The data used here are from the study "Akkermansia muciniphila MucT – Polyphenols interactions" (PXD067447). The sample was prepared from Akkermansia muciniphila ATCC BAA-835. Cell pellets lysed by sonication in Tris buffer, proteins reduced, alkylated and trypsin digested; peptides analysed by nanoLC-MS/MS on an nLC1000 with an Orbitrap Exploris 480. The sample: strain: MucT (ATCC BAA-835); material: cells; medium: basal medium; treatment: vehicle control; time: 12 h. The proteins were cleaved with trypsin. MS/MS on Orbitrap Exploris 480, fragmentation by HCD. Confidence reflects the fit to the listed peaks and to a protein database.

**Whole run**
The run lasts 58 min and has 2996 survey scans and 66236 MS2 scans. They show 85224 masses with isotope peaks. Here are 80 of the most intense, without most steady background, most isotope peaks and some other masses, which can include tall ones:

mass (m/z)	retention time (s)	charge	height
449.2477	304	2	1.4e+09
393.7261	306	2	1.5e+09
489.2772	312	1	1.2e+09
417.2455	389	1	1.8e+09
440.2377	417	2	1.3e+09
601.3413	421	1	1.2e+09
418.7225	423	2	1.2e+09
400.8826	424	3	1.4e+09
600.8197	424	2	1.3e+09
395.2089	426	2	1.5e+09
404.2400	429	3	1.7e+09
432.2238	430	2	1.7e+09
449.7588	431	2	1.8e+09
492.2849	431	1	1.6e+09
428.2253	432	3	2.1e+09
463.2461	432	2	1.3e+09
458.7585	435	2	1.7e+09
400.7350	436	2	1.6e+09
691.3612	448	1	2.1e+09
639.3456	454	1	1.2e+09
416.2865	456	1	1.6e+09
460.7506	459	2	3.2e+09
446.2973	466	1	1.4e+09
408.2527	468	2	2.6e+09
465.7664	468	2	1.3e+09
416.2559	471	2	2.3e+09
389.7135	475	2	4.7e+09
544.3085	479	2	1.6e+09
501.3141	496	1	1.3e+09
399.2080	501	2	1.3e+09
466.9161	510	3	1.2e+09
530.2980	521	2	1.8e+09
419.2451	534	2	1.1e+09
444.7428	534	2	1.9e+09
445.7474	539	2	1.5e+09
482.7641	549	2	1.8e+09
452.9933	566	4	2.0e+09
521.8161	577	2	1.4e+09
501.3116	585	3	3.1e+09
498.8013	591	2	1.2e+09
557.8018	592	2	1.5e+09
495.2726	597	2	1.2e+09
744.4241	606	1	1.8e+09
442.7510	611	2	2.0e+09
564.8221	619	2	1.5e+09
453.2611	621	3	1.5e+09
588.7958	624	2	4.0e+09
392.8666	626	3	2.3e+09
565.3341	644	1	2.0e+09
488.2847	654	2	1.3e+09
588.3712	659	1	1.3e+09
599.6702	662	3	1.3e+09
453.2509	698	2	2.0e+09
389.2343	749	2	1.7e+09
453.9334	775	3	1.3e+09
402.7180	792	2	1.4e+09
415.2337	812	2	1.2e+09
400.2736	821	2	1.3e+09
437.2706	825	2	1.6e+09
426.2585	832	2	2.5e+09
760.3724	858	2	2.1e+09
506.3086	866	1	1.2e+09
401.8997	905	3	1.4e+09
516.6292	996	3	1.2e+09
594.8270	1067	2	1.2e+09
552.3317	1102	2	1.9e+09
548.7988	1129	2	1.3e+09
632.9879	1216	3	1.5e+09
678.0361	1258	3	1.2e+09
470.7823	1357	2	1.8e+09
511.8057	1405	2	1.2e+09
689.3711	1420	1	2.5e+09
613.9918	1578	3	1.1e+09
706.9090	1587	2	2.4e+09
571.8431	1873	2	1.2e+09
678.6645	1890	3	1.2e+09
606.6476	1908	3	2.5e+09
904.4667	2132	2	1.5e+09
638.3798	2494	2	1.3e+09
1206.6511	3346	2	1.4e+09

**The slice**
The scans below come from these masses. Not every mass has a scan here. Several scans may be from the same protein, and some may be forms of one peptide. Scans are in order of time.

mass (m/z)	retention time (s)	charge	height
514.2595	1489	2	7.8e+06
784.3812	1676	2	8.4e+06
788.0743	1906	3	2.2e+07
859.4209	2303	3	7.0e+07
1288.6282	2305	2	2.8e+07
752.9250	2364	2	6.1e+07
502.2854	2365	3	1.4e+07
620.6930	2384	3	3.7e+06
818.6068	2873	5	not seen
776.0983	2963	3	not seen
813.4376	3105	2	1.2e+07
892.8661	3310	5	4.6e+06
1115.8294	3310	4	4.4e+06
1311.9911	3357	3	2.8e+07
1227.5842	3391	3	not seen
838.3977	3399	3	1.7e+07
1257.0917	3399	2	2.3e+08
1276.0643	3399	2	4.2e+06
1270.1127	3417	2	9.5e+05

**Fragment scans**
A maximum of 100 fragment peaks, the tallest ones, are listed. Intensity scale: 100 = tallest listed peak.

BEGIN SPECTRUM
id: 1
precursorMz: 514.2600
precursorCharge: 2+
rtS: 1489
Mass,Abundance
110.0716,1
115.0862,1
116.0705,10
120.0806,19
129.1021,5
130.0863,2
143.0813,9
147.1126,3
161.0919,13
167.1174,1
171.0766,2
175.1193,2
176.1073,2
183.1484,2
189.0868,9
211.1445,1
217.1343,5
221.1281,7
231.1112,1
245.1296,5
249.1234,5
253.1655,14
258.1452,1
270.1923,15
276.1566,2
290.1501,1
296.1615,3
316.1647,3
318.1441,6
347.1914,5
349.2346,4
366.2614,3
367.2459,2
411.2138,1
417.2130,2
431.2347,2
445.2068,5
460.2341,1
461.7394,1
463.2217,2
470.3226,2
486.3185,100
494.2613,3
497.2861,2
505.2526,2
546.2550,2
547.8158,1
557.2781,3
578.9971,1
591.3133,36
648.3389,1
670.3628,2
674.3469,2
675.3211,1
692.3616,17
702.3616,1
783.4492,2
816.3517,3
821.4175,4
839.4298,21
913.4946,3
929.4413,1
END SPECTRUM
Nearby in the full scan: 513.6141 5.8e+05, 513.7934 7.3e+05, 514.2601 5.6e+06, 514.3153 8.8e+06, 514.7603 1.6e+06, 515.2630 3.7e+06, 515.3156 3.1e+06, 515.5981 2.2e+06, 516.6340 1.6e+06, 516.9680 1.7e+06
Assigned peaks: imm F at 120.0806, y1-H2O at 129.1021, y1-NH3 at 130.0863, y1 at 147.1126, a2 at 161.0919, b2-H2O at 171.0766, b2 at 189.0868, y2-H2O at 258.1452, y2 at 276.1566, y5++ at 296.1615, int(PFA) at 316.1647, b3-H2O at 318.1441, y3 at 347.1914, y7-H2O++ at 411.2138, int(TPFA) at 417.2130, int(PFAE) at 445.2068, y8-H2O++ at 461.7394, y4 at 494.2613, parent-H2O++ at 505.2526, y5 at 591.3133, y6-H2O at 674.3469, y6 at 692.3616, y7-H2O at 821.4175, y7 at 839.4298
Candidate: STFTPFAEK
Conf.: firm, 99%
From: UTP--glucose-1-phosphate uridylyltransferase (Amuc_1741, B2UMK3)

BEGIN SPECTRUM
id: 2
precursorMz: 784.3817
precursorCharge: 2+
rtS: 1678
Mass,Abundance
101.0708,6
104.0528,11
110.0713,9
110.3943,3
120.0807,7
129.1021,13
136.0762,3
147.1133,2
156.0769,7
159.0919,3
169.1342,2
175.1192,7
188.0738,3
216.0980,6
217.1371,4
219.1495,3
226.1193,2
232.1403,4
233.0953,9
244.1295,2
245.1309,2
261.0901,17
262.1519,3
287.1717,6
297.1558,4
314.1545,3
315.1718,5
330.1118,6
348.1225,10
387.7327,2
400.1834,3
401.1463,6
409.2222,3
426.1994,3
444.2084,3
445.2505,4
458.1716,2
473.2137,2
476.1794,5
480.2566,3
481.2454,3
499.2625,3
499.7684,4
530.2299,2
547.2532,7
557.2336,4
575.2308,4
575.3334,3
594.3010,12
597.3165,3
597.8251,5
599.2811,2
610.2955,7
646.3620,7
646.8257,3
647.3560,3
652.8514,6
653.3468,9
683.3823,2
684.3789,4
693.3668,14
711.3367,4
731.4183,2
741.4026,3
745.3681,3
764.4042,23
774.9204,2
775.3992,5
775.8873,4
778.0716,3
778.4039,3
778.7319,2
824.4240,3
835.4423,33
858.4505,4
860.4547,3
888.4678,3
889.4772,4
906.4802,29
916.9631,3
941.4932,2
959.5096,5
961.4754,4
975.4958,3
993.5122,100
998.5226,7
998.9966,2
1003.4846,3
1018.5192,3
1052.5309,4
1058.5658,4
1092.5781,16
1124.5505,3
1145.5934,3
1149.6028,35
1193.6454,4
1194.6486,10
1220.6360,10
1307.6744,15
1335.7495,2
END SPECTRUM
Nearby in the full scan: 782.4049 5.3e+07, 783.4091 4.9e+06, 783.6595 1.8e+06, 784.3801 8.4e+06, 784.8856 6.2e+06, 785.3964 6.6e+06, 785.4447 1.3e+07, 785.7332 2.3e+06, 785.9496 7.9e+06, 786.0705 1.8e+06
Assigned peaks: imm M at 104.0528, imm F at 120.0807, y1 at 175.1192, int(SAG) at 216.0980, int(GVS-H2O) at 226.1193, a2 at 233.0953, int(GVS) at 244.1295, b2 at 261.0901, y2 at 262.1519, b3-H2O at 330.1118, b3 at 348.1225, b4-H2O at 401.1463, y3 at 409.2222, b5-H2O at 458.1716, b5 at 476.1794, y4 at 480.2566, b6-H2O at 557.2336, y5 at 594.3010, y6 at 693.3668, y7 at 764.4042, y8 at 835.4423, y9-H2O at 888.4678, y9 at 906.4802, y10-H2O at 975.4958, y10 at 993.5122, y11 at 1092.5781, y12 at 1149.6028, y13 at 1220.6360, y14 at 1307.6744
Candidate: MESAGVSAAAVNAFSR
Conf.: firm, 99%
From: UTP--glucose-1-phosphate uridylyltransferase (Amuc_1741, B2UMK3)
Likely co-fragmented peptide: MSILYHLTPQTQH/2 at m/z 784.90, with y1 at 156.0769, b4 at 445.2505, y5 at 610.2955, b6 at 745.3681, y7 at 824.4240, b7 at 858.4505, y9 at 1124.5505

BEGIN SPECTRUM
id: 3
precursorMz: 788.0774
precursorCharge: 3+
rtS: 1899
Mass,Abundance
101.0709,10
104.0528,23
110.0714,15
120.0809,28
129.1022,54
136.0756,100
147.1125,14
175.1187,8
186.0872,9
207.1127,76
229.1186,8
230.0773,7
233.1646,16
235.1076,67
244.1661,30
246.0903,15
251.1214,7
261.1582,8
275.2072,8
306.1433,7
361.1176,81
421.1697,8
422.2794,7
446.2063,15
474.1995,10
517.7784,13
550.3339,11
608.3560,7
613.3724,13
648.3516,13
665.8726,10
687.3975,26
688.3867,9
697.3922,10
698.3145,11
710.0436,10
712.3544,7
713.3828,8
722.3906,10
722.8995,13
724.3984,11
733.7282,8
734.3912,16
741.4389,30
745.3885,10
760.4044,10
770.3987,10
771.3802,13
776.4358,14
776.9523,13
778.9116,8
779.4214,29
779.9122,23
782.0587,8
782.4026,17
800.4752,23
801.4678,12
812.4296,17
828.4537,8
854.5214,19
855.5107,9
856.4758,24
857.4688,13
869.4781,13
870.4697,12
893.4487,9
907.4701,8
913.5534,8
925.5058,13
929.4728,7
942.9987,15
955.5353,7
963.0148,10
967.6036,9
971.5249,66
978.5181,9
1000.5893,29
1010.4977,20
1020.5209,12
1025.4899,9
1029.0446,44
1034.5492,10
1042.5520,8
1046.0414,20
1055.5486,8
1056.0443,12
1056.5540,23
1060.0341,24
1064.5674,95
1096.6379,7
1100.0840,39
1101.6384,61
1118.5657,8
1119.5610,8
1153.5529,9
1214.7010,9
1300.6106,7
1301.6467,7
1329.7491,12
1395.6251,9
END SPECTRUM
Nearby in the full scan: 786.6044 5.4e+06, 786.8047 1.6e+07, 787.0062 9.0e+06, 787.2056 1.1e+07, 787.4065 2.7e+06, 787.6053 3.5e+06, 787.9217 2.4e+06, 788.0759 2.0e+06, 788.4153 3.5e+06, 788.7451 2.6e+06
Assigned peaks: imm Q at 101.0709, imm F at 120.0809, y1-H2O at 129.1022, imm Y at 136.0756, y1 at 147.1125, a2 at 207.1127, int(EV) at 229.1186, b2 at 235.1076, y2 at 244.1661, b3 at 306.1433, b4 at 421.1697, y5 at 613.3724, b13++ at 698.3145, y19+++ at 710.0436, y6-NH3 at 724.3984, y6 at 741.4389, parent-H2O+++ at 782.0587, parent-NH3+++ at 782.4026, y7 at 854.5214, y15++ at 869.4781, y17-NH3++ at 963.0148, y8 at 967.6036, y17++ at 971.5249, b18++ at 1010.4977, y18-NH3++ at 1020.5209, y18++ at 1029.0446, y19-H2O++ at 1055.5486, y19-NH3++ at 1056.0443, y19-NH3++ 13C at 1056.5540, b19++ at 1060.0341, y19++ at 1064.5674, y9 at 1096.6379, y20++ at 1100.0840, b13 at 1395.6251
Candidate: YAADGFADRAEVELLQNRVPK
Conf.: firm, 99%
From: UTP--glucose-1-phosphate uridylyltransferase (Amuc_1741, B2UMK3)

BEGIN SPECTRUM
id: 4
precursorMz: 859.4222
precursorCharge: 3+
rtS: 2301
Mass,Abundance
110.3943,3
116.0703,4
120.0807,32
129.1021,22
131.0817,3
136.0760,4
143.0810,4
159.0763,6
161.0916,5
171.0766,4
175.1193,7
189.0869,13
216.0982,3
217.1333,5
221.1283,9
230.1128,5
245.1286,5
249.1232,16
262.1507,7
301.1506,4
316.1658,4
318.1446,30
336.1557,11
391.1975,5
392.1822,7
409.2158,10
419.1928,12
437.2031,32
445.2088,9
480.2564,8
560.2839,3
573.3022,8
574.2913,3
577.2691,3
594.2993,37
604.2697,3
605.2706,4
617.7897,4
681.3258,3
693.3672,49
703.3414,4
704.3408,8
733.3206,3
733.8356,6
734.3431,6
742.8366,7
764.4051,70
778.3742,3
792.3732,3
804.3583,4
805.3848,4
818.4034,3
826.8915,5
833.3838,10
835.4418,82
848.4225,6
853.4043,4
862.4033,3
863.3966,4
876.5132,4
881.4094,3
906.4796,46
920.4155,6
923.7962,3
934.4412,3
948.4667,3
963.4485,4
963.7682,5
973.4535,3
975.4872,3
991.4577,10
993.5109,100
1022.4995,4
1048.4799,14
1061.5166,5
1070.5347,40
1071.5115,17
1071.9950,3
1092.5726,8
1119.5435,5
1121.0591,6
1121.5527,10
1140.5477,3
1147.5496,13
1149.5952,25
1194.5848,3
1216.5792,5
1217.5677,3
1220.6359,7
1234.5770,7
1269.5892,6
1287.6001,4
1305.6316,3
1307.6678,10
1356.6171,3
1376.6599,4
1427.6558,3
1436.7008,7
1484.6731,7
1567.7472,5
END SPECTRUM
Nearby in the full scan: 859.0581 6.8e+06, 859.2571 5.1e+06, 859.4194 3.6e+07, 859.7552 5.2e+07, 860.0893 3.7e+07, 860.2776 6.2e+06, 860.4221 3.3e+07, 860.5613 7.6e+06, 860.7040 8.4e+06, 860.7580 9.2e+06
Against scan 2, this peptide measures about 1008.50 Da heavier. Recurring here: that scan's y7, y8, y9, y10, y11, y12, y13 and y14. Moved by the same mass: that scan's b2 to 1269.5892 (b11 here), b3 to 1356.6171 (b12 here), b5 to 1484.6731 (b14 here).
Assigned peaks: imm F at 120.0807, int(SA-CO) at 131.0817, int(AA) at 143.0810, int(SA) at 159.0763, a2 at 161.0916, b2-H2O at 171.0766, y1 at 175.1193, b2 at 189.0869, int(SAG) at 216.0982, int(PF-CO) at 217.1333, int(TF-CO) at 221.1283, int(SAA) at 230.1128, int(PF) at 245.1286, int(TF) at 249.1232, y2 at 262.1507, int(SAAA) at 301.1506, int(PFA) at 316.1658, b3-H2O at 318.1446, b3 at 336.1557, y3 at 409.2158, b4-H2O at 419.1928, b4 at 437.2031, int(PFAE) at 445.2088, y4 at 480.2564, int(PFAEK) at 573.3022, y5-NH3 at 577.2691, y5 at 594.2993, b6 at 681.3258, y6 at 693.3672, int(PFAEKM) at 704.3408, b14-H2O++ at 733.8356, b7-H2O at 734.3431, b14++ at 742.8366, y7 at 764.4051, b15++ at 792.3732, b16-H2O++ at 826.8915, y8 at 835.4418, y17++ at 848.4225, a8 at 853.4043, b17-H2O++ at 862.4033, b8-H2O at 863.3966, b8 at 881.4094, y9 at 906.4796, y19++ at 948.4667, y10 at 993.5109, y21-H2O++ at 1061.5166, y21++ at 1070.5347, y11 at 1092.5726, y22++ at 1121.0591, y22++ 13C at 1121.5527, b10 at 1140.5477, y12 at 1149.5952, y23++ at 1194.5848, y13 at 1220.6359, b11 at 1269.5892, y14 at 1307.6678, b12 at 1356.6171, b13 at 1427.6558, y15 at 1436.7008, b14 at 1484.6731, y16 at 1567.7472
Candidate: STFTPFAEKMESAGVSAAAVNAFSR
Conf.: firm, 99%
From: UTP--glucose-1-phosphate uridylyltransferase (Amuc_1741, B2UMK3)

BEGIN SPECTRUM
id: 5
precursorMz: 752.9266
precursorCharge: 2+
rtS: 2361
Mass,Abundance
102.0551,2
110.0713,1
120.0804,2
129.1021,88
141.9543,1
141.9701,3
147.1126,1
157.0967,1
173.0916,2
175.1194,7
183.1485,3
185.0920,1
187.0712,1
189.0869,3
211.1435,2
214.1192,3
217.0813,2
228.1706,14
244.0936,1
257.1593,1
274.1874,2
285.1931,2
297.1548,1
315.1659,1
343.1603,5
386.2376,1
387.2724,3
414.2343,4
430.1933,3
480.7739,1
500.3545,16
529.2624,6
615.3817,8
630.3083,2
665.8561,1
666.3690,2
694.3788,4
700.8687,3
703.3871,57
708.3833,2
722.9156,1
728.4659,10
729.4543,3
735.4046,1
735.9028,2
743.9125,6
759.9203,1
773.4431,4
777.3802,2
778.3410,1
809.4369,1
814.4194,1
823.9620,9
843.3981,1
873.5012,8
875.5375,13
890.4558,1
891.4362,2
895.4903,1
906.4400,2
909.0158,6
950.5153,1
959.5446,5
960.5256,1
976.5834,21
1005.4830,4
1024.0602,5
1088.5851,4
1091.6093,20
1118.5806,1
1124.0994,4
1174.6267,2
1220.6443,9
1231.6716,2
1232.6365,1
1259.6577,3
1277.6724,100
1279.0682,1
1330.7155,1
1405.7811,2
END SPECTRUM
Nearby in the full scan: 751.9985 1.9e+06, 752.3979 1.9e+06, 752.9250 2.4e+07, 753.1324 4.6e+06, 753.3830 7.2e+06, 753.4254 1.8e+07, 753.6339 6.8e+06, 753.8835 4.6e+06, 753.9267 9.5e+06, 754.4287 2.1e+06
Assigned peaks: imm E at 102.0551, imm F at 120.0804, y1 at 175.1194, int(GE) at 187.0712, int(DT-CO) at 189.0869, b2-NH3 at 211.1435, int(DT) at 217.0813, b2 at 228.1706, y2-NH3 at 257.1593, y2 at 274.1874, b3 at 285.1931, int(KGE-H2O) at 297.1548, int(KGE) at 315.1659, a4 at 386.2376, y3 at 387.2724, b4 at 414.2343, int(KGED) at 430.1933, y4 at 500.3545, b5 at 529.2624, y5 at 615.3817, b6 at 630.3083, b12++ at 665.8561, y12-H2O++ at 694.3788, y12++ at 703.3871, y6 at 728.4659, parent-H2O++ at 743.9125, b7 at 777.3802, y7 at 875.5375, b8 at 890.4558, y8-NH3 at 959.5446, y8 at 976.5834, b9 at 1005.4830, y9 at 1091.6093, b10 at 1118.5806, y10 at 1220.6443, b11 at 1231.6716, y11-H2O at 1259.6577, y11 at 1277.6724, b12 at 1330.7155, y12 at 1405.7811
Candidate: VKGEDTFLDLIVR
Conf.: firm, 99%
From: UTP--glucose-1-phosphate uridylyltransferase (Amuc_1741, B2UMK3)

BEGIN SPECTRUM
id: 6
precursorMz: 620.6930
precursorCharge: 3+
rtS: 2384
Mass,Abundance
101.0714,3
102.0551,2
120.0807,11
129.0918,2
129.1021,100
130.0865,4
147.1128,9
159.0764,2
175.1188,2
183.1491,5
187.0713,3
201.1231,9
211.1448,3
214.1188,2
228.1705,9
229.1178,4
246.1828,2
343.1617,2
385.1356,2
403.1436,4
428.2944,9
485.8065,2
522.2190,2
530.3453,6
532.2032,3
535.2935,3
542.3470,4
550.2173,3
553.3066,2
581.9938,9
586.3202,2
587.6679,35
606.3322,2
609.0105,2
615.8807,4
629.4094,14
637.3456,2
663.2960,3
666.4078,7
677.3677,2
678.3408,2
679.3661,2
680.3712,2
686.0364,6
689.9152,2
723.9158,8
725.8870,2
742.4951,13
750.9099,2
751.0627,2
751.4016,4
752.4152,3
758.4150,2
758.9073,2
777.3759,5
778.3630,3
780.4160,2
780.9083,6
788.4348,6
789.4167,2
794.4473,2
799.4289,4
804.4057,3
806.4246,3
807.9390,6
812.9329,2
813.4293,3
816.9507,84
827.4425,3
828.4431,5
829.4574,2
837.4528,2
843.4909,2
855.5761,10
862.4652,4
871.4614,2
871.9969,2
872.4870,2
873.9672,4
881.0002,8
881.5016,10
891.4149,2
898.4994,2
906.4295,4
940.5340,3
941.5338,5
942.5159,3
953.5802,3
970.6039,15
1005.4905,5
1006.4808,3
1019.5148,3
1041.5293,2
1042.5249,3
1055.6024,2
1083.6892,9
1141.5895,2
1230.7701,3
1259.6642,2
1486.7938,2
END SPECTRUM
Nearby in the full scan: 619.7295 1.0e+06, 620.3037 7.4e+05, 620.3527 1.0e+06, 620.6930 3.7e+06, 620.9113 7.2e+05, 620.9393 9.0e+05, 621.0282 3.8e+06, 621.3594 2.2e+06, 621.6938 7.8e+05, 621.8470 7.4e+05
Against scan 5, this peptide measures about 355.22 Da heavier. Shared peaks include scan 5's b2, b7 and b9. Moved by the same mass: that scan's y1 to 530.3453 (y4 here), y2 to 629.4094 (y5 here), y3 to 742.4951 (y6 here), y4 to 855.5761 (y7 here), y5 to 970.6039 (y8 here).
Assigned peaks: imm Q at 101.0714, imm E at 102.0551, imm F at 120.0807, y1-H2O at 129.1021, y1-NH3 at 130.0865, y1 at 147.1128, int(GE-CO) at 159.0764, int(GE) at 187.0713, int(LD-CO) at 201.1231, b2-NH3 at 211.1448, b2 at 228.1705, int(LD) at 229.1178, y2 at 246.1828, int(GEDT) at 403.1436, y7++ at 428.2944, y8++ at 485.8065, y4 at 530.3453, y9++ at 542.3470, y15+++ at 587.6679, y10++ at 615.8807, y5 at 629.4094, y11++ at 666.4078, y12++ at 723.9158, y6 at 742.4951, b7 at 777.3759, y13++ at 788.4348, b14-NH3++ at 799.4289, b14++ at 807.9390, y14++ at 816.9507, y7 at 855.5761, y15-H2O++ at 871.9969, y15-NH3++ at 872.4870, y15++ at 881.0002, y15++ 13C at 881.5016, y8-NH3 at 953.5802, y8 at 970.6039, b9 at 1005.4905, y9 at 1083.6892, y10 at 1230.7701
Candidate: VKGEDTFLDLIVRQVK
Conf.: firm, 99%
From: UTP--glucose-1-phosphate uridylyltransferase (Amuc_1741, B2UMK3)
Likely co-fragmented peptide: IPLRESMLLQAAGSIMK/3 at m/z 620.02, with y5 at 535.2935, y6 at 606.3322, y7 at 677.3677, b7 at 827.4425, b8 at 940.5340

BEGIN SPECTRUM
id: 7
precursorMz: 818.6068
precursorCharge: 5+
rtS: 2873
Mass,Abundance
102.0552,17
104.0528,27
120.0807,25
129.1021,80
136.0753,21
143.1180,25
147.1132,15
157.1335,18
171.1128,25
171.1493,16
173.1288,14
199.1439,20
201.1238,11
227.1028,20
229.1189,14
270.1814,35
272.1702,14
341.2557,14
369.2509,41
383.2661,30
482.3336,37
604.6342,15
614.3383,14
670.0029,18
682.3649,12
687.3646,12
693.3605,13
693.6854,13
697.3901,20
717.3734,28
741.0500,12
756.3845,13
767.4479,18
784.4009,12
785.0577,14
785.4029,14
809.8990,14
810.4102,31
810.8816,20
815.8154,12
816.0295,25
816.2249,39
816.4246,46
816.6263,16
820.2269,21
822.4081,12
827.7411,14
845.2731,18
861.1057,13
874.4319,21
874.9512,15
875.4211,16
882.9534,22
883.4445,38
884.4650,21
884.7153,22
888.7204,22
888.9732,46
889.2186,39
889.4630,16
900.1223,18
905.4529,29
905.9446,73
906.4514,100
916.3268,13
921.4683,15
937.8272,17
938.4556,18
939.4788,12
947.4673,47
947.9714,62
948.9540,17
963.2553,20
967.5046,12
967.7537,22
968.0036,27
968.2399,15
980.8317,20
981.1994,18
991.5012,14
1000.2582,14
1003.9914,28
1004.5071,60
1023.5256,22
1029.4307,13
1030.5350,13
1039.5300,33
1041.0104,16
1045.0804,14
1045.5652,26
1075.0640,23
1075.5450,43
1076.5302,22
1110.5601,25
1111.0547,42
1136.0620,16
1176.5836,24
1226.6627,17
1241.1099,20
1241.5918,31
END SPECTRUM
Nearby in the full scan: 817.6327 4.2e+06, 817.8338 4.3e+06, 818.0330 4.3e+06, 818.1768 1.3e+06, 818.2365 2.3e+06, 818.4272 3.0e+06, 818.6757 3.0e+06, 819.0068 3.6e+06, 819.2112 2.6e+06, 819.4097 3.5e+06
Assigned peaks: imm E at 102.0552, imm M at 104.0528, imm Y at 136.0753, a2 at 171.1493, b2 at 199.1439, b3 at 270.1814, a4 at 341.2557, b4 at 369.2509, int(VAVL) at 383.2661, b5 at 482.3336, y12++ at 682.3649, y19+++ at 693.3605, y6-H2O at 756.3845, y22+++ at 784.4009, y15-H2O++ at 809.8990, y15-NH3++ at 810.4102, y16-NH3++ at 874.4319, y16++ at 882.9534, y17-H2O++ at 938.4556, y17++ at 947.4673, y17++ 13C at 947.9714, y18++ at 1003.9914, y9 at 1030.5350, y19++ at 1039.5300, y20++ at 1075.0640, y21++ at 1110.5601, y21++ 13C at 1111.0547, y11 at 1226.6627
Candidate: VVAVLPEEGMDADALVEMAAALEQGSEHPVGKAVYEHAR
Conf.: good, 90%
From: Heavy metal translocating P-type ATPase (Amuc_0876, B2UQH4)

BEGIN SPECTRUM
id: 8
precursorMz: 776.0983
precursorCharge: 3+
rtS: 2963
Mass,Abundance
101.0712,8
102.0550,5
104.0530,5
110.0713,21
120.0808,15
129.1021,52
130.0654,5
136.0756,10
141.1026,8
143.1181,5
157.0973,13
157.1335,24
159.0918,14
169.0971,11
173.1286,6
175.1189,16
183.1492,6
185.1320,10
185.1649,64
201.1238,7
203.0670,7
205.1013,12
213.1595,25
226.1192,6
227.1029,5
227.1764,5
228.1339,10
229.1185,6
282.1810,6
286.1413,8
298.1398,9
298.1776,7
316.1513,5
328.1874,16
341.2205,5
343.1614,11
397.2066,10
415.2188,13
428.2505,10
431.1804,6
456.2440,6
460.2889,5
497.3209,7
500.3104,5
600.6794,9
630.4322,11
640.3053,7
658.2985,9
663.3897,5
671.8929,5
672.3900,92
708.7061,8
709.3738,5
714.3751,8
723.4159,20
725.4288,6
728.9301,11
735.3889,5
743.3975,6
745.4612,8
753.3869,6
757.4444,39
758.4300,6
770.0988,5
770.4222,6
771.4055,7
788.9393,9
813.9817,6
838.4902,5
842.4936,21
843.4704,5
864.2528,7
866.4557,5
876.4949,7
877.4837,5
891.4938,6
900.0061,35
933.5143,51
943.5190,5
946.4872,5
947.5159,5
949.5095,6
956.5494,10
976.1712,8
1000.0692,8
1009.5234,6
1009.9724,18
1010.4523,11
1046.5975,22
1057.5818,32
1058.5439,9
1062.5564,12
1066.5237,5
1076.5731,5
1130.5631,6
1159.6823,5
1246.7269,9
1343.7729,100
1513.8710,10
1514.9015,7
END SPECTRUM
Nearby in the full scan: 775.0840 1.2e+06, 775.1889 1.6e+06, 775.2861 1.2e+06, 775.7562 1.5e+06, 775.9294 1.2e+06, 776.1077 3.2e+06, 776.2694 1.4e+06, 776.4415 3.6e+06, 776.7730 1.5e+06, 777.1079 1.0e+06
Assigned peaks: none made
Candidate: no reliable match
Some peaks fit a peptide that may have been co-isolated: LVDSLDGLGLPSLIGMDKLTLR/3 at m/z 776.11, with y1 at 175.1189, b2 at 213.1595, b3 at 328.1874, b4 at 415.2188, y5 at 630.4322, y6 at 745.4612, y7 at 876.4949, y8 at 933.5143, y9 at 1046.5975, y10 at 1159.6823, y11 at 1246.7269, y12 at 1343.7729, y14 at 1513.8710

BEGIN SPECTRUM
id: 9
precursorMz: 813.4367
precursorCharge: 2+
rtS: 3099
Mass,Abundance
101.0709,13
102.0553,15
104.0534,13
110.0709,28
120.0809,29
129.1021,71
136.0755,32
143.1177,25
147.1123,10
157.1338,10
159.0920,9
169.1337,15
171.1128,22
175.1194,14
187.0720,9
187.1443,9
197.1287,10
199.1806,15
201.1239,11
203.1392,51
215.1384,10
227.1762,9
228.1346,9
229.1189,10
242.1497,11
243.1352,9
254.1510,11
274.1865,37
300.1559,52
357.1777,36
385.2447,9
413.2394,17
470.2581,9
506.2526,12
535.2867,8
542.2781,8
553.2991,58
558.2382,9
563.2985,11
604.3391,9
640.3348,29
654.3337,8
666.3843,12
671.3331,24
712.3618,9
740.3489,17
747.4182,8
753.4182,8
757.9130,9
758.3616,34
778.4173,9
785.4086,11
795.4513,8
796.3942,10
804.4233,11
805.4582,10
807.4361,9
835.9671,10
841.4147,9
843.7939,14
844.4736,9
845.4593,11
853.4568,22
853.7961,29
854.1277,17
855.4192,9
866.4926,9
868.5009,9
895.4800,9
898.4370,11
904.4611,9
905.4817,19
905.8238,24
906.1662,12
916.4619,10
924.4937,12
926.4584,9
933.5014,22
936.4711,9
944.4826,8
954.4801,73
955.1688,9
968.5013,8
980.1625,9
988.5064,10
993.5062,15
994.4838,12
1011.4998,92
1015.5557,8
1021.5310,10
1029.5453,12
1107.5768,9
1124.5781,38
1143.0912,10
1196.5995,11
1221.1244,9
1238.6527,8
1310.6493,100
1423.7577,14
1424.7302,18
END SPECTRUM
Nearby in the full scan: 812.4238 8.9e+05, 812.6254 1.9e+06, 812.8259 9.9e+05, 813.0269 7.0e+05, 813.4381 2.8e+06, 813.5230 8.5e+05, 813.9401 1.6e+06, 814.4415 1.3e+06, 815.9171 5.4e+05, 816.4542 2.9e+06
Assigned peaks: imm E at 102.0553, a2 at 143.1177, b2 at 171.1128, y2 at 203.1392, int(GLA) at 242.1497, int(PVG) at 254.1510, int(GLE) at 300.1559, int(GLAD) at 357.1777, a4 at 385.2447, b4 at 413.2394, b5 at 542.2781, int(PVGLAD) at 553.2991, b6 at 671.3331, b7-H2O at 740.3489, b7 at 758.3616, parent-H2O++ at 804.4233, b8 at 855.4192, y9 at 868.5009, b9-H2O at 936.4711, b9 at 954.4801, b10-H2O at 993.5062, b10 at 1011.4998, b11 at 1124.5781, b13 at 1310.6493, b14 at 1423.7577
Candidate: LGLEEESPVGLADLIA
Conf.: firm, 98%
From: DNA-directed RNA polymerase subunit alpha (rpoA, B2UL53)

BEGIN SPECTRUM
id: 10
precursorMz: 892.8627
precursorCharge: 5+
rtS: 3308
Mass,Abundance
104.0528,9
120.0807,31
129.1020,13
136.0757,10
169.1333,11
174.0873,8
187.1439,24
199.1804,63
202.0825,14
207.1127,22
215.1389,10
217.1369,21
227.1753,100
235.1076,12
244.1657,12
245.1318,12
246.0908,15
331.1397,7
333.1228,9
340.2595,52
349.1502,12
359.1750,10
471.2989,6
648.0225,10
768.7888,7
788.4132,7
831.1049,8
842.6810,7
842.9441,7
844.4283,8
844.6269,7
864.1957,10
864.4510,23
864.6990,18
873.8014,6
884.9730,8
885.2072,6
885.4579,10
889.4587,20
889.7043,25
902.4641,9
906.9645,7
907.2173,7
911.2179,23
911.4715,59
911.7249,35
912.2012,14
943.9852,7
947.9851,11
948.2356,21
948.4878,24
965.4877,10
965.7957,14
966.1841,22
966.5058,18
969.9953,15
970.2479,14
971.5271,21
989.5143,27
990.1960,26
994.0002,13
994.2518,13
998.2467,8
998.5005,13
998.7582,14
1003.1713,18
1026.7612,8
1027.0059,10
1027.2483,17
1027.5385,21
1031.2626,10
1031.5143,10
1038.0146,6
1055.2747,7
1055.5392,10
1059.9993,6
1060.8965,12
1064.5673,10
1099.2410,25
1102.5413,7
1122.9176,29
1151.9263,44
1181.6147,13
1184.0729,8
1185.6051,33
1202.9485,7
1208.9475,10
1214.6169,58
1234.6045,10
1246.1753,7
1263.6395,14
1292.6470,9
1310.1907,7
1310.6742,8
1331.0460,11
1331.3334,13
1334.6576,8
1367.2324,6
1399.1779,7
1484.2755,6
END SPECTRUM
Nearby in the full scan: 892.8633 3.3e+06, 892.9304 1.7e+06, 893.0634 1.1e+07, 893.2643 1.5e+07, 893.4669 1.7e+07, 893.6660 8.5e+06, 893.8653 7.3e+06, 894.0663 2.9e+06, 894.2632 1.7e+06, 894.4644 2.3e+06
Relative to scan 3, this peptide measures about 2098.07 Da heavier. The peaks in common include scan 3's y2, y17++ and y19++.
Assigned peaks: imm M at 104.0528, imm F at 120.0807, y1-H2O at 129.1020, imm Y at 136.0757, int(NS-CO) at 174.0873, int(TL-CO) at 187.1439, a2 at 199.1804, int(NS) at 202.0825, int(SF-CO) at 207.1127, int(TL) at 215.1389, int(LM-CO) at 217.1369, b2 at 227.1753, int(SF) at 235.1076, y2 at 244.1657, int(LM) at 245.1318, int(MN) at 246.0908, int(NSF-H2O) at 331.1397, int(MNS) at 333.1228, b3 at 340.2595, int(NSF) at 349.1502, int(LMN) at 359.1750, b4 at 471.2989, y17+++ at 648.0225, y23+++ at 873.8014, parent-NH3^5 at 889.4587, y24+++ at 911.4715, y17++ at 971.5271, y26+++ at 989.5143, y19-H2O++ at 1055.5392, y28+++ at 1060.8965, y19++ at 1064.5673, y29+++ at 1099.2410, y30+++ at 1122.9176, y31+++ at 1151.9263, y21++ at 1181.6147, y32+++ at 1185.6051, y33+++ at 1214.6169, y34+++ at 1263.6395, y35+++ at 1292.6470, y23++ at 1310.1907
Candidate: LLLMNSFSTSADTLAYLEKYAADGFADRAEVELLQNRVPK
Conf.: good, 90%
From: UTP--glucose-1-phosphate uridylyltransferase (Amuc_1741, B2UMK3)

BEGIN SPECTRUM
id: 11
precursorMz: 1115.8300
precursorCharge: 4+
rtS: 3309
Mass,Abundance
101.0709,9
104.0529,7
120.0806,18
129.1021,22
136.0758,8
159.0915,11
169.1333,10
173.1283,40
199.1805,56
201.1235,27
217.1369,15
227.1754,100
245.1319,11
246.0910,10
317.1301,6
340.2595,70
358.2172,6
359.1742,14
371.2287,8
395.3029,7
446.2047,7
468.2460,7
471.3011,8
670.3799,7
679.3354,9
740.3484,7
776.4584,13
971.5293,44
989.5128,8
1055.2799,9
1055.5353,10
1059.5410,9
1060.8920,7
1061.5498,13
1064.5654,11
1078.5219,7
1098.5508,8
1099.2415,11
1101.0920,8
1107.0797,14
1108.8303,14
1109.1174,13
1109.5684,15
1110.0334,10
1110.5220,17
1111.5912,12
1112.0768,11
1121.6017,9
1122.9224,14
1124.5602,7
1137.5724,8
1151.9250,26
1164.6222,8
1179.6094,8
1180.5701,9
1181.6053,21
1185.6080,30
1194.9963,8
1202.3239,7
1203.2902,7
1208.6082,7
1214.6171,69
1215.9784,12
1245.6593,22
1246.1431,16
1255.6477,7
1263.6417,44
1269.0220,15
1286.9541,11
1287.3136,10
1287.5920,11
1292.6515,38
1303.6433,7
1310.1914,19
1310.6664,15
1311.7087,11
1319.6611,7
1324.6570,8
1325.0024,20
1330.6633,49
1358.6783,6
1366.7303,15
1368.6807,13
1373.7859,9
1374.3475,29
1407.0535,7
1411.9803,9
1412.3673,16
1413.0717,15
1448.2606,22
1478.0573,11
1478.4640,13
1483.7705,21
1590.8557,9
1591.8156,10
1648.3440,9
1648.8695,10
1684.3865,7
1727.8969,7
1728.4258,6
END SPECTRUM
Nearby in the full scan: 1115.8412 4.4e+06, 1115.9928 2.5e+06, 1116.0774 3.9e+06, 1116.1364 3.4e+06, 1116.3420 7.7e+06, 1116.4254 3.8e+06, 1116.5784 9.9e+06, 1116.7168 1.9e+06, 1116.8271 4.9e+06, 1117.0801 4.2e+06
Same neutral mass as scan 10, in a different charge state and at about the same time. The peaks in common include scan 10's y28+++, y29+++, y30+++, y31+++, y32+++, y33+++, y34+++ and y35+++.
Assigned peaks: imm Q at 101.0709, imm M at 104.0529, imm F at 120.0806, y1-H2O at 129.1021, imm Y at 136.0758, a2 at 199.1805, int(LM-CO) at 217.1369, b2 at 227.1754, int(LM) at 245.1319, int(MN) at 246.0910, b3 at 340.2595, int(LLM) at 358.2172, int(LMN) at 359.1742, y6++ at 371.2287, int(LMNS) at 446.2047, b4 at 471.3011, y13++ at 776.4584, y17++ at 971.5293, y26+++ at 989.5128, y28+++ at 1060.8920, y19++ at 1064.5654, y29+++ at 1099.2415, y30+++ at 1122.9224, y31+++ at 1151.9250, y21++ at 1181.6053, y32+++ at 1185.6080, y33+++ at 1214.6171, y22++ at 1245.6593, y34+++ at 1263.6417, y35+++ at 1292.6515, y23++ at 1310.1914, y36+++ at 1330.6633, y24++ at 1366.7303, y37+++ at 1374.3475, y25++ at 1448.2606, y26++ at 1483.7705, y28++ at 1590.8557, y29++ at 1648.3440
Candidate: LLLMNSFSTSADTLAYLEKYAADGFADRAEVELLQNRVPK
Conf.: firm, 99%
From: UTP--glucose-1-phosphate uridylyltransferase (Amuc_1741, B2UMK3)

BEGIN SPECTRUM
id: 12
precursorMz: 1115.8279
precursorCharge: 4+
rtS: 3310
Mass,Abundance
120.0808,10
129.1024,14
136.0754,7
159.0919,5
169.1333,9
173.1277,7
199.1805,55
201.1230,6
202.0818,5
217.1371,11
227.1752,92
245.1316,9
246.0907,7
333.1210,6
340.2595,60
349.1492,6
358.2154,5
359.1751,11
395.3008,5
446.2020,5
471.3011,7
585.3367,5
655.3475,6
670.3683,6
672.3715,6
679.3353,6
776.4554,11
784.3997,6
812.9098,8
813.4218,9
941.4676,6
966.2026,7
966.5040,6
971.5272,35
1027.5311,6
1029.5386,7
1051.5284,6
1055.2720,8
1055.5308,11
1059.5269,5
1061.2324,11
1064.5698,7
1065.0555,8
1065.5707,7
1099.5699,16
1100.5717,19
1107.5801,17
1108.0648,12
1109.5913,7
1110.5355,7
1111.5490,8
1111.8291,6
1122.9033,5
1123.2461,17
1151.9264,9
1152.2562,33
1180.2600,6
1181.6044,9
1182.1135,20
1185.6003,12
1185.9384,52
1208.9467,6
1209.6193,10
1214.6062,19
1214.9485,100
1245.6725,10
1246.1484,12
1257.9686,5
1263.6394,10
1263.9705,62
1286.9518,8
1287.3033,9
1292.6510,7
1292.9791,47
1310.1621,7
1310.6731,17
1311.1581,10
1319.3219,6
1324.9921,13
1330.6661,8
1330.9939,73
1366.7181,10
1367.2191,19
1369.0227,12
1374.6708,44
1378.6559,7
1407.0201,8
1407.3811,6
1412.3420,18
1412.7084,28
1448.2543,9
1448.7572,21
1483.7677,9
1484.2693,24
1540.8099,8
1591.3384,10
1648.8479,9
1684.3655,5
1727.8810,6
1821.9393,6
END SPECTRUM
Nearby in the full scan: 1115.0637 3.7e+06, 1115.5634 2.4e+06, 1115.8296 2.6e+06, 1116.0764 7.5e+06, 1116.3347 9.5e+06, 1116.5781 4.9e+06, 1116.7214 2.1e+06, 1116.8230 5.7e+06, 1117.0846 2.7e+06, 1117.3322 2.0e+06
Same neutral mass as scan 10, in a different charge state and at about the same time. The peaks in common include scan 10's y21++, y23++, y30+++, y31+++, y32+++, y33+++, y34+++ and y35+++.
Assigned peaks: imm F at 120.0808, y1-H2O at 129.1024, imm Y at 136.0754, a2 at 199.1805, b2 at 227.1752, int(MNS) at 333.1210, b3 at 340.2595, int(NSF) at 349.1492, int(LLM) at 358.2154, int(LMN) at 359.1751, b4 at 471.3011, b5 at 585.3367, b6-NH3 at 655.3475, b6 at 672.3715, y13++ at 776.4554, y17++ at 971.5272, y19++ at 1064.5698, parent-NH3++++ at 1111.5490, y30+++ at 1122.9033, y30+++ 13C at 1123.2461, y31+++ at 1151.9264, y31+++ 13C at 1152.2562, y21++ at 1181.6044, y21++ 13C at 1182.1135, y32+++ at 1185.6003, y33+++ at 1214.6062, y22++ at 1245.6725, y34+++ at 1263.6394, y35+++ at 1292.6510, y23++ at 1310.1621, y23++ 13C at 1310.6731, y36+++ at 1330.6661, y24++ at 1366.7181, y24++ 13C at 1367.2191, y25++ at 1448.2543, y25++ 13C at 1448.7572, y26++ at 1483.7677, y26++ 13C at 1484.2693
Candidate: LLLMNSFSTSADTLAYLEKYAADGFADRAEVELLQNRVPK
Conf.: good, 90%
From: UTP--glucose-1-phosphate uridylyltransferase (Amuc_1741, B2UMK3)

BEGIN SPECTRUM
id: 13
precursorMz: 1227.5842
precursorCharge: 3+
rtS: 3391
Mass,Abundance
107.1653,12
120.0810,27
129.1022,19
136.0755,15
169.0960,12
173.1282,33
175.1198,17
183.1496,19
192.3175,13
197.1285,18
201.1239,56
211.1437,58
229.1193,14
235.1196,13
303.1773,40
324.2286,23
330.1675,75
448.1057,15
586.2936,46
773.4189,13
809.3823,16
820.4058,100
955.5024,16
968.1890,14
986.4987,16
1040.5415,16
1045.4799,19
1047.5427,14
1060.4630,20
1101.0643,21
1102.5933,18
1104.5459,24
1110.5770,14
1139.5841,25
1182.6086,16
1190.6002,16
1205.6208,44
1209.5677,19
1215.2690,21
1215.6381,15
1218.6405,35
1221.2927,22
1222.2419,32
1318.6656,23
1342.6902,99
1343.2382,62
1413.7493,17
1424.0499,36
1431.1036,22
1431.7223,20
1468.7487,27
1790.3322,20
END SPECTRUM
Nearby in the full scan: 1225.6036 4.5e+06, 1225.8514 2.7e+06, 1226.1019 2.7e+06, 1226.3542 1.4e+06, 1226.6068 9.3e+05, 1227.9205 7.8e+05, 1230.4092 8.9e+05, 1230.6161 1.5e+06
Assigned peaks: none made
Candidate: no confident match

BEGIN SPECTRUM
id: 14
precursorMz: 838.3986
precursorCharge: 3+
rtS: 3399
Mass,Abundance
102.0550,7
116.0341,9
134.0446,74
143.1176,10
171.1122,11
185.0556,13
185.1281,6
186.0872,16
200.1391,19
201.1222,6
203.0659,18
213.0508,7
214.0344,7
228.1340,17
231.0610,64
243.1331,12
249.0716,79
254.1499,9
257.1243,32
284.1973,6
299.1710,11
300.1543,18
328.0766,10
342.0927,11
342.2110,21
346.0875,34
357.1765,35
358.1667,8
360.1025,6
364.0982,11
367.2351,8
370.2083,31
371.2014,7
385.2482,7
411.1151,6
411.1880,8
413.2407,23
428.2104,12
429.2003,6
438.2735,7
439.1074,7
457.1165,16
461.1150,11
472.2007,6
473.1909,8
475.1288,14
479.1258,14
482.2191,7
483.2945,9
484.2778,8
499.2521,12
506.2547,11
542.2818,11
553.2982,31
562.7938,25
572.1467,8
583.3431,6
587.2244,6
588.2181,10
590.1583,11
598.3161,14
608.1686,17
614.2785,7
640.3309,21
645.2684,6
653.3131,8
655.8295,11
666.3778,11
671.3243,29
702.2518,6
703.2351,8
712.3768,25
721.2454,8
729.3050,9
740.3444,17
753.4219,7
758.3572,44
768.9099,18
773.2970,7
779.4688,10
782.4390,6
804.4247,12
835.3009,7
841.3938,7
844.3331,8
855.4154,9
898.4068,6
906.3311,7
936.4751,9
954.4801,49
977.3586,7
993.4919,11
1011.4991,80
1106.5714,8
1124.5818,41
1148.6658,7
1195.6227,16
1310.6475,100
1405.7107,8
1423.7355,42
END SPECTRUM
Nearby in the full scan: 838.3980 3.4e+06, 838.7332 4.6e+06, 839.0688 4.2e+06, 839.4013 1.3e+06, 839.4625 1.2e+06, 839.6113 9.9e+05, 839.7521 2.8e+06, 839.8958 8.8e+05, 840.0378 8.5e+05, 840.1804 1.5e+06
Compared with scan 9, the neutral mass is about 887.32 Da heavier. Shared peaks include scan 9's b6, b7, b8, b9, b10, b11, b13 and b14.
Assigned peaks: imm E at 102.0550, y1-H2O at 116.0341, y1 at 134.0446, a2 at 143.1176, b2 at 171.1122, int(LA) at 185.1281, int(AN) at 186.0872, int(NI-CO) at 200.1391, int(NI) at 228.1340, y2-H2O at 231.0610, int(LE) at 243.1331, y2 at 249.0716, int(PVG) at 254.1499, int(AAN) at 257.1243, b3 at 284.1973, int(ANI) at 299.1710, int(GLE) at 300.1543, int(EDD-H2O) at 342.0927, y3-H2O at 346.0875, int(NIE) at 357.1765, int(EDD) at 360.1025, y3 at 364.0982, int(PVGL) at 367.2351, int(IAAN) at 370.2083, b4 at 413.2407, int(ANIE) at 428.2104, int(GLEE) at 429.2003, int(PVGLA) at 438.2735, y4-H2O at 461.1150, int(NIED) at 472.2007, int(IEDD) at 473.1909, int(EDDD) at 475.1288, y4 at 479.1258, b5 at 542.2818, int(PVGLAD) at 553.2982, y5-H2O at 590.1583, y5 at 608.1686, b6-H2O at 653.3131, b6 at 671.3243, y6-H2O at 703.2351, y6 at 721.2454, b7-H2O at 740.3444, b7 at 758.3572, y7 at 835.3009, b8 at 855.4154, y8 at 906.3311, b9-H2O at 936.4751, b9 at 954.4801, b10-H2O at 993.4919, b10 at 1011.4991, b11-H2O at 1106.5714, b11 at 1124.5818, b12 at 1195.6227, b13 at 1310.6475, b14-H2O at 1405.7107, b14 at 1423.7355
Candidate: LGLEEESPVGLADLIAANIEDDDD
Conf.: firm, 99%
From: DNA-directed RNA polymerase subunit alpha (rpoA, B2UL53)

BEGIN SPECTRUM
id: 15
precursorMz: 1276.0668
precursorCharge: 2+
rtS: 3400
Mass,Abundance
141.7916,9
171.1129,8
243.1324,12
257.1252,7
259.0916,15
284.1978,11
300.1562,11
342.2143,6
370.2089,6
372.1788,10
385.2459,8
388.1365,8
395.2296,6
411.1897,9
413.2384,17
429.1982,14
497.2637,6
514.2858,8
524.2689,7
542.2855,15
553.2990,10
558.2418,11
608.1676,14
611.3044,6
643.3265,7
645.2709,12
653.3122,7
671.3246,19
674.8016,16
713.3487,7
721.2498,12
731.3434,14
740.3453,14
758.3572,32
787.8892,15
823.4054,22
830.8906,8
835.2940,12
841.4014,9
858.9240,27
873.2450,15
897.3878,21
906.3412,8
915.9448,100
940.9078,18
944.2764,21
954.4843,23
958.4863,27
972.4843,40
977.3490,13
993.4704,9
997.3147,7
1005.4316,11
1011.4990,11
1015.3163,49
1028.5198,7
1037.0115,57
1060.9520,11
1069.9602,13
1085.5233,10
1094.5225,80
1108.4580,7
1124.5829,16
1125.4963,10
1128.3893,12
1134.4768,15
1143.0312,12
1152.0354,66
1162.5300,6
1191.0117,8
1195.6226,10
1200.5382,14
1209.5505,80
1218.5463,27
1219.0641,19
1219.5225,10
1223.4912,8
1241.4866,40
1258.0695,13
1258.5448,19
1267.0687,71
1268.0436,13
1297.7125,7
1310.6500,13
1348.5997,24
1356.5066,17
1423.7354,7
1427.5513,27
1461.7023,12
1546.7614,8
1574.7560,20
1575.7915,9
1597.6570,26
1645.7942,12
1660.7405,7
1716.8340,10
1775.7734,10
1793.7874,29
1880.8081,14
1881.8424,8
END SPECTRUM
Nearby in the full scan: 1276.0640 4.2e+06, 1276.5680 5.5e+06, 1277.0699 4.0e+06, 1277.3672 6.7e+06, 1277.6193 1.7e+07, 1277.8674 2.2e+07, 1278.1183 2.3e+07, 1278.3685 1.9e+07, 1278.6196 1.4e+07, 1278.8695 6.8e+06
Assigned peaks: none made
Candidate: unassigned

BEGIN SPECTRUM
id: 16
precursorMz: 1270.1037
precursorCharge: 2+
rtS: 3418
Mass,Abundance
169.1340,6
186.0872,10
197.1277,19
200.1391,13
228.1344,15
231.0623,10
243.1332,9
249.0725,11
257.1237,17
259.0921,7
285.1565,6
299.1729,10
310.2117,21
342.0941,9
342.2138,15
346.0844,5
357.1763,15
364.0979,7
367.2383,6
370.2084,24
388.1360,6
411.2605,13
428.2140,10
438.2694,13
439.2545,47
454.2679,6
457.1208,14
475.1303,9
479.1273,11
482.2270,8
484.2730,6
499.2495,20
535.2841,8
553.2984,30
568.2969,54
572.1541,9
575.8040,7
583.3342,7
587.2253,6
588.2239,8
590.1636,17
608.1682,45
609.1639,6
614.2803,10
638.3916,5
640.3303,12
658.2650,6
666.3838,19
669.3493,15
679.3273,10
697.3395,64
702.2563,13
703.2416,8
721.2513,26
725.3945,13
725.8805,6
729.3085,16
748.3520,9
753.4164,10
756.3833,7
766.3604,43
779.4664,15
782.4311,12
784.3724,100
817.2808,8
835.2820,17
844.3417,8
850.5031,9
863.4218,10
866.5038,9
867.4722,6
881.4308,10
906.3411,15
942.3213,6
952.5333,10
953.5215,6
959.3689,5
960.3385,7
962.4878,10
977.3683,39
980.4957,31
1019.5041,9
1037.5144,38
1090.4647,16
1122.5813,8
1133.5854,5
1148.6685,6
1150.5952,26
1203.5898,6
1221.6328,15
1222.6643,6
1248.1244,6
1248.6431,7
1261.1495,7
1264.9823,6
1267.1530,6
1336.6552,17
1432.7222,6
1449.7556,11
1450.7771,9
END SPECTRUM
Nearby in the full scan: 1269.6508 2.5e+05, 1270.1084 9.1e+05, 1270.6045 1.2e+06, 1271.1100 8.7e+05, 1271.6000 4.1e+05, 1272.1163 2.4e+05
Compared with scan 14, this peptide measures about 26.02 Da heavier. The peaks in common include that scan's y2, y3, y4, y5, y6 and y8. Moved by the same mass: scan 14's b2 to 197.1277, b3 to 310.2117, b4 to 439.2545, b5 to 568.2969, b6 to 697.3395.
Assigned peaks: a2 at 169.1340, int(AN) at 186.0872, b2 at 197.1277, int(NI-CO) at 200.1391, int(NI) at 228.1344, y2-H2O at 231.0623, int(LE) at 243.1332, y2 at 249.0725, int(AAN) at 257.1237, int(EE) at 259.0921, int(ANI) at 299.1729, b3 at 310.2117, y3-H2O at 346.0844, int(NIE) at 357.1763, y3 at 364.0979, int(IAAN) at 370.2084, int(EEE) at 388.1360, a4 at 411.2605, int(ANIE) at 428.2140, int(PVGLA) at 438.2694, b4 at 439.2545, int(EDDD) at 475.1303, y4 at 479.1273, int(PVGLAD) at 553.2984, b5 at 568.2969, y5-H2O at 590.1636, y5 at 608.1682, a6 at 669.3493, b6-H2O at 679.3273, b6 at 697.3395, y6-H2O at 703.2416, y6 at 721.2513, b7-H2O at 766.3604, b7 at 784.3724, y7-H2O at 817.2808, b8-H2O at 863.4218, b8 at 881.4308, y8 at 906.3411, y9-H2O at 959.3689, y9-NH3 at 960.3385, b9-H2O at 962.4878, y9 at 977.3683, b9 at 980.4957, b10-H2O at 1019.5041, b10 at 1037.5144, y10 at 1090.4647, b11 at 1150.5952, b12 at 1221.6328, b13 at 1336.6552, b14 at 1449.7556
Candidate: (+26)-LGLEEESPVGLADLIAANIEDDDD
Conf.: good, 90%
From: DNA-directed RNA polymerase subunit alpha (rpoA, B2UL53)

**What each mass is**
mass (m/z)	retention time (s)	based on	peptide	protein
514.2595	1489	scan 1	STFTPFAEK	UTP--glucose-1-phosphate uridylyltransferase (B2UMK3)
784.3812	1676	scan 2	MESAGVSAAAVNAFSR	UTP--glucose-1-phosphate uridylyltransferase (B2UMK3)
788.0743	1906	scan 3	YAADGFADRAEVELLQNRVPK	UTP--glucose-1-phosphate uridylyltransferase (B2UMK3)
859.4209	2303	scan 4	STFTPFAEKMESAGVSAAAVNAFSR	UTP--glucose-1-phosphate uridylyltransferase (B2UMK3)
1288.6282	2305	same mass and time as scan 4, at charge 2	STFTPFAEKMESAGVSAAAVNAFSR	UTP--glucose-1-phosphate uridylyltransferase (B2UMK3)
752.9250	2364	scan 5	VKGEDTFLDLIVR	UTP--glucose-1-phosphate uridylyltransferase (B2UMK3)
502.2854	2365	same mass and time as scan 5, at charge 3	VKGEDTFLDLIVR	UTP--glucose-1-phosphate uridylyltransferase (B2UMK3)
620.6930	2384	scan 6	VKGEDTFLDLIVRQVK	UTP--glucose-1-phosphate uridylyltransferase (B2UMK3)
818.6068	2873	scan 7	VVAVLPEEGMDADALVEMAAALEQGSEHPVGKAVYEHAR	Heavy metal translocating P-type ATPase (B2UQH4)
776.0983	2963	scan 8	unknown	-
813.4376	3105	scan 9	LGLEEESPVGLADLIA	rpoA
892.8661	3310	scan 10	LLLMNSFSTSADTLAYLEKYAADGFADRAEVELLQNRVPK	UTP--glucose-1-phosphate uridylyltransferase (B2UMK3)
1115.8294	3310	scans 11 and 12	LLLMNSFSTSADTLAYLEKYAADGFADRAEVELLQNRVPK	UTP--glucose-1-phosphate uridylyltransferase (B2UMK3)
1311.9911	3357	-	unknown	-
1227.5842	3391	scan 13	unknown	-
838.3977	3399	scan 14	LGLEEESPVGLADLIAANIEDDDD	rpoA
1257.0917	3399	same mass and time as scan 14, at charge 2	LGLEEESPVGLADLIAANIEDDDD	rpoA
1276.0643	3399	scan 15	unknown	-
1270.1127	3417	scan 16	(+26)-LGLEEESPVGLADLIAANIEDDDD	rpoA

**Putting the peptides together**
- Scans 1, 2, 3, 4, 5, 6, 10, 11 and 12: 7 peptides of UTP--glucose-1-phosphate uridylyltransferase (Amuc_1741, B2UMK3). These scans cover residues 2-26, 95-110 and 122-161 of its 461 residues.
- Scans 9, 14 and 16: 2 peptides of DNA-directed RNA polymerase subunit alpha (rpoA, B2UL53). These scans cover residues 351-374 of its 374 residues.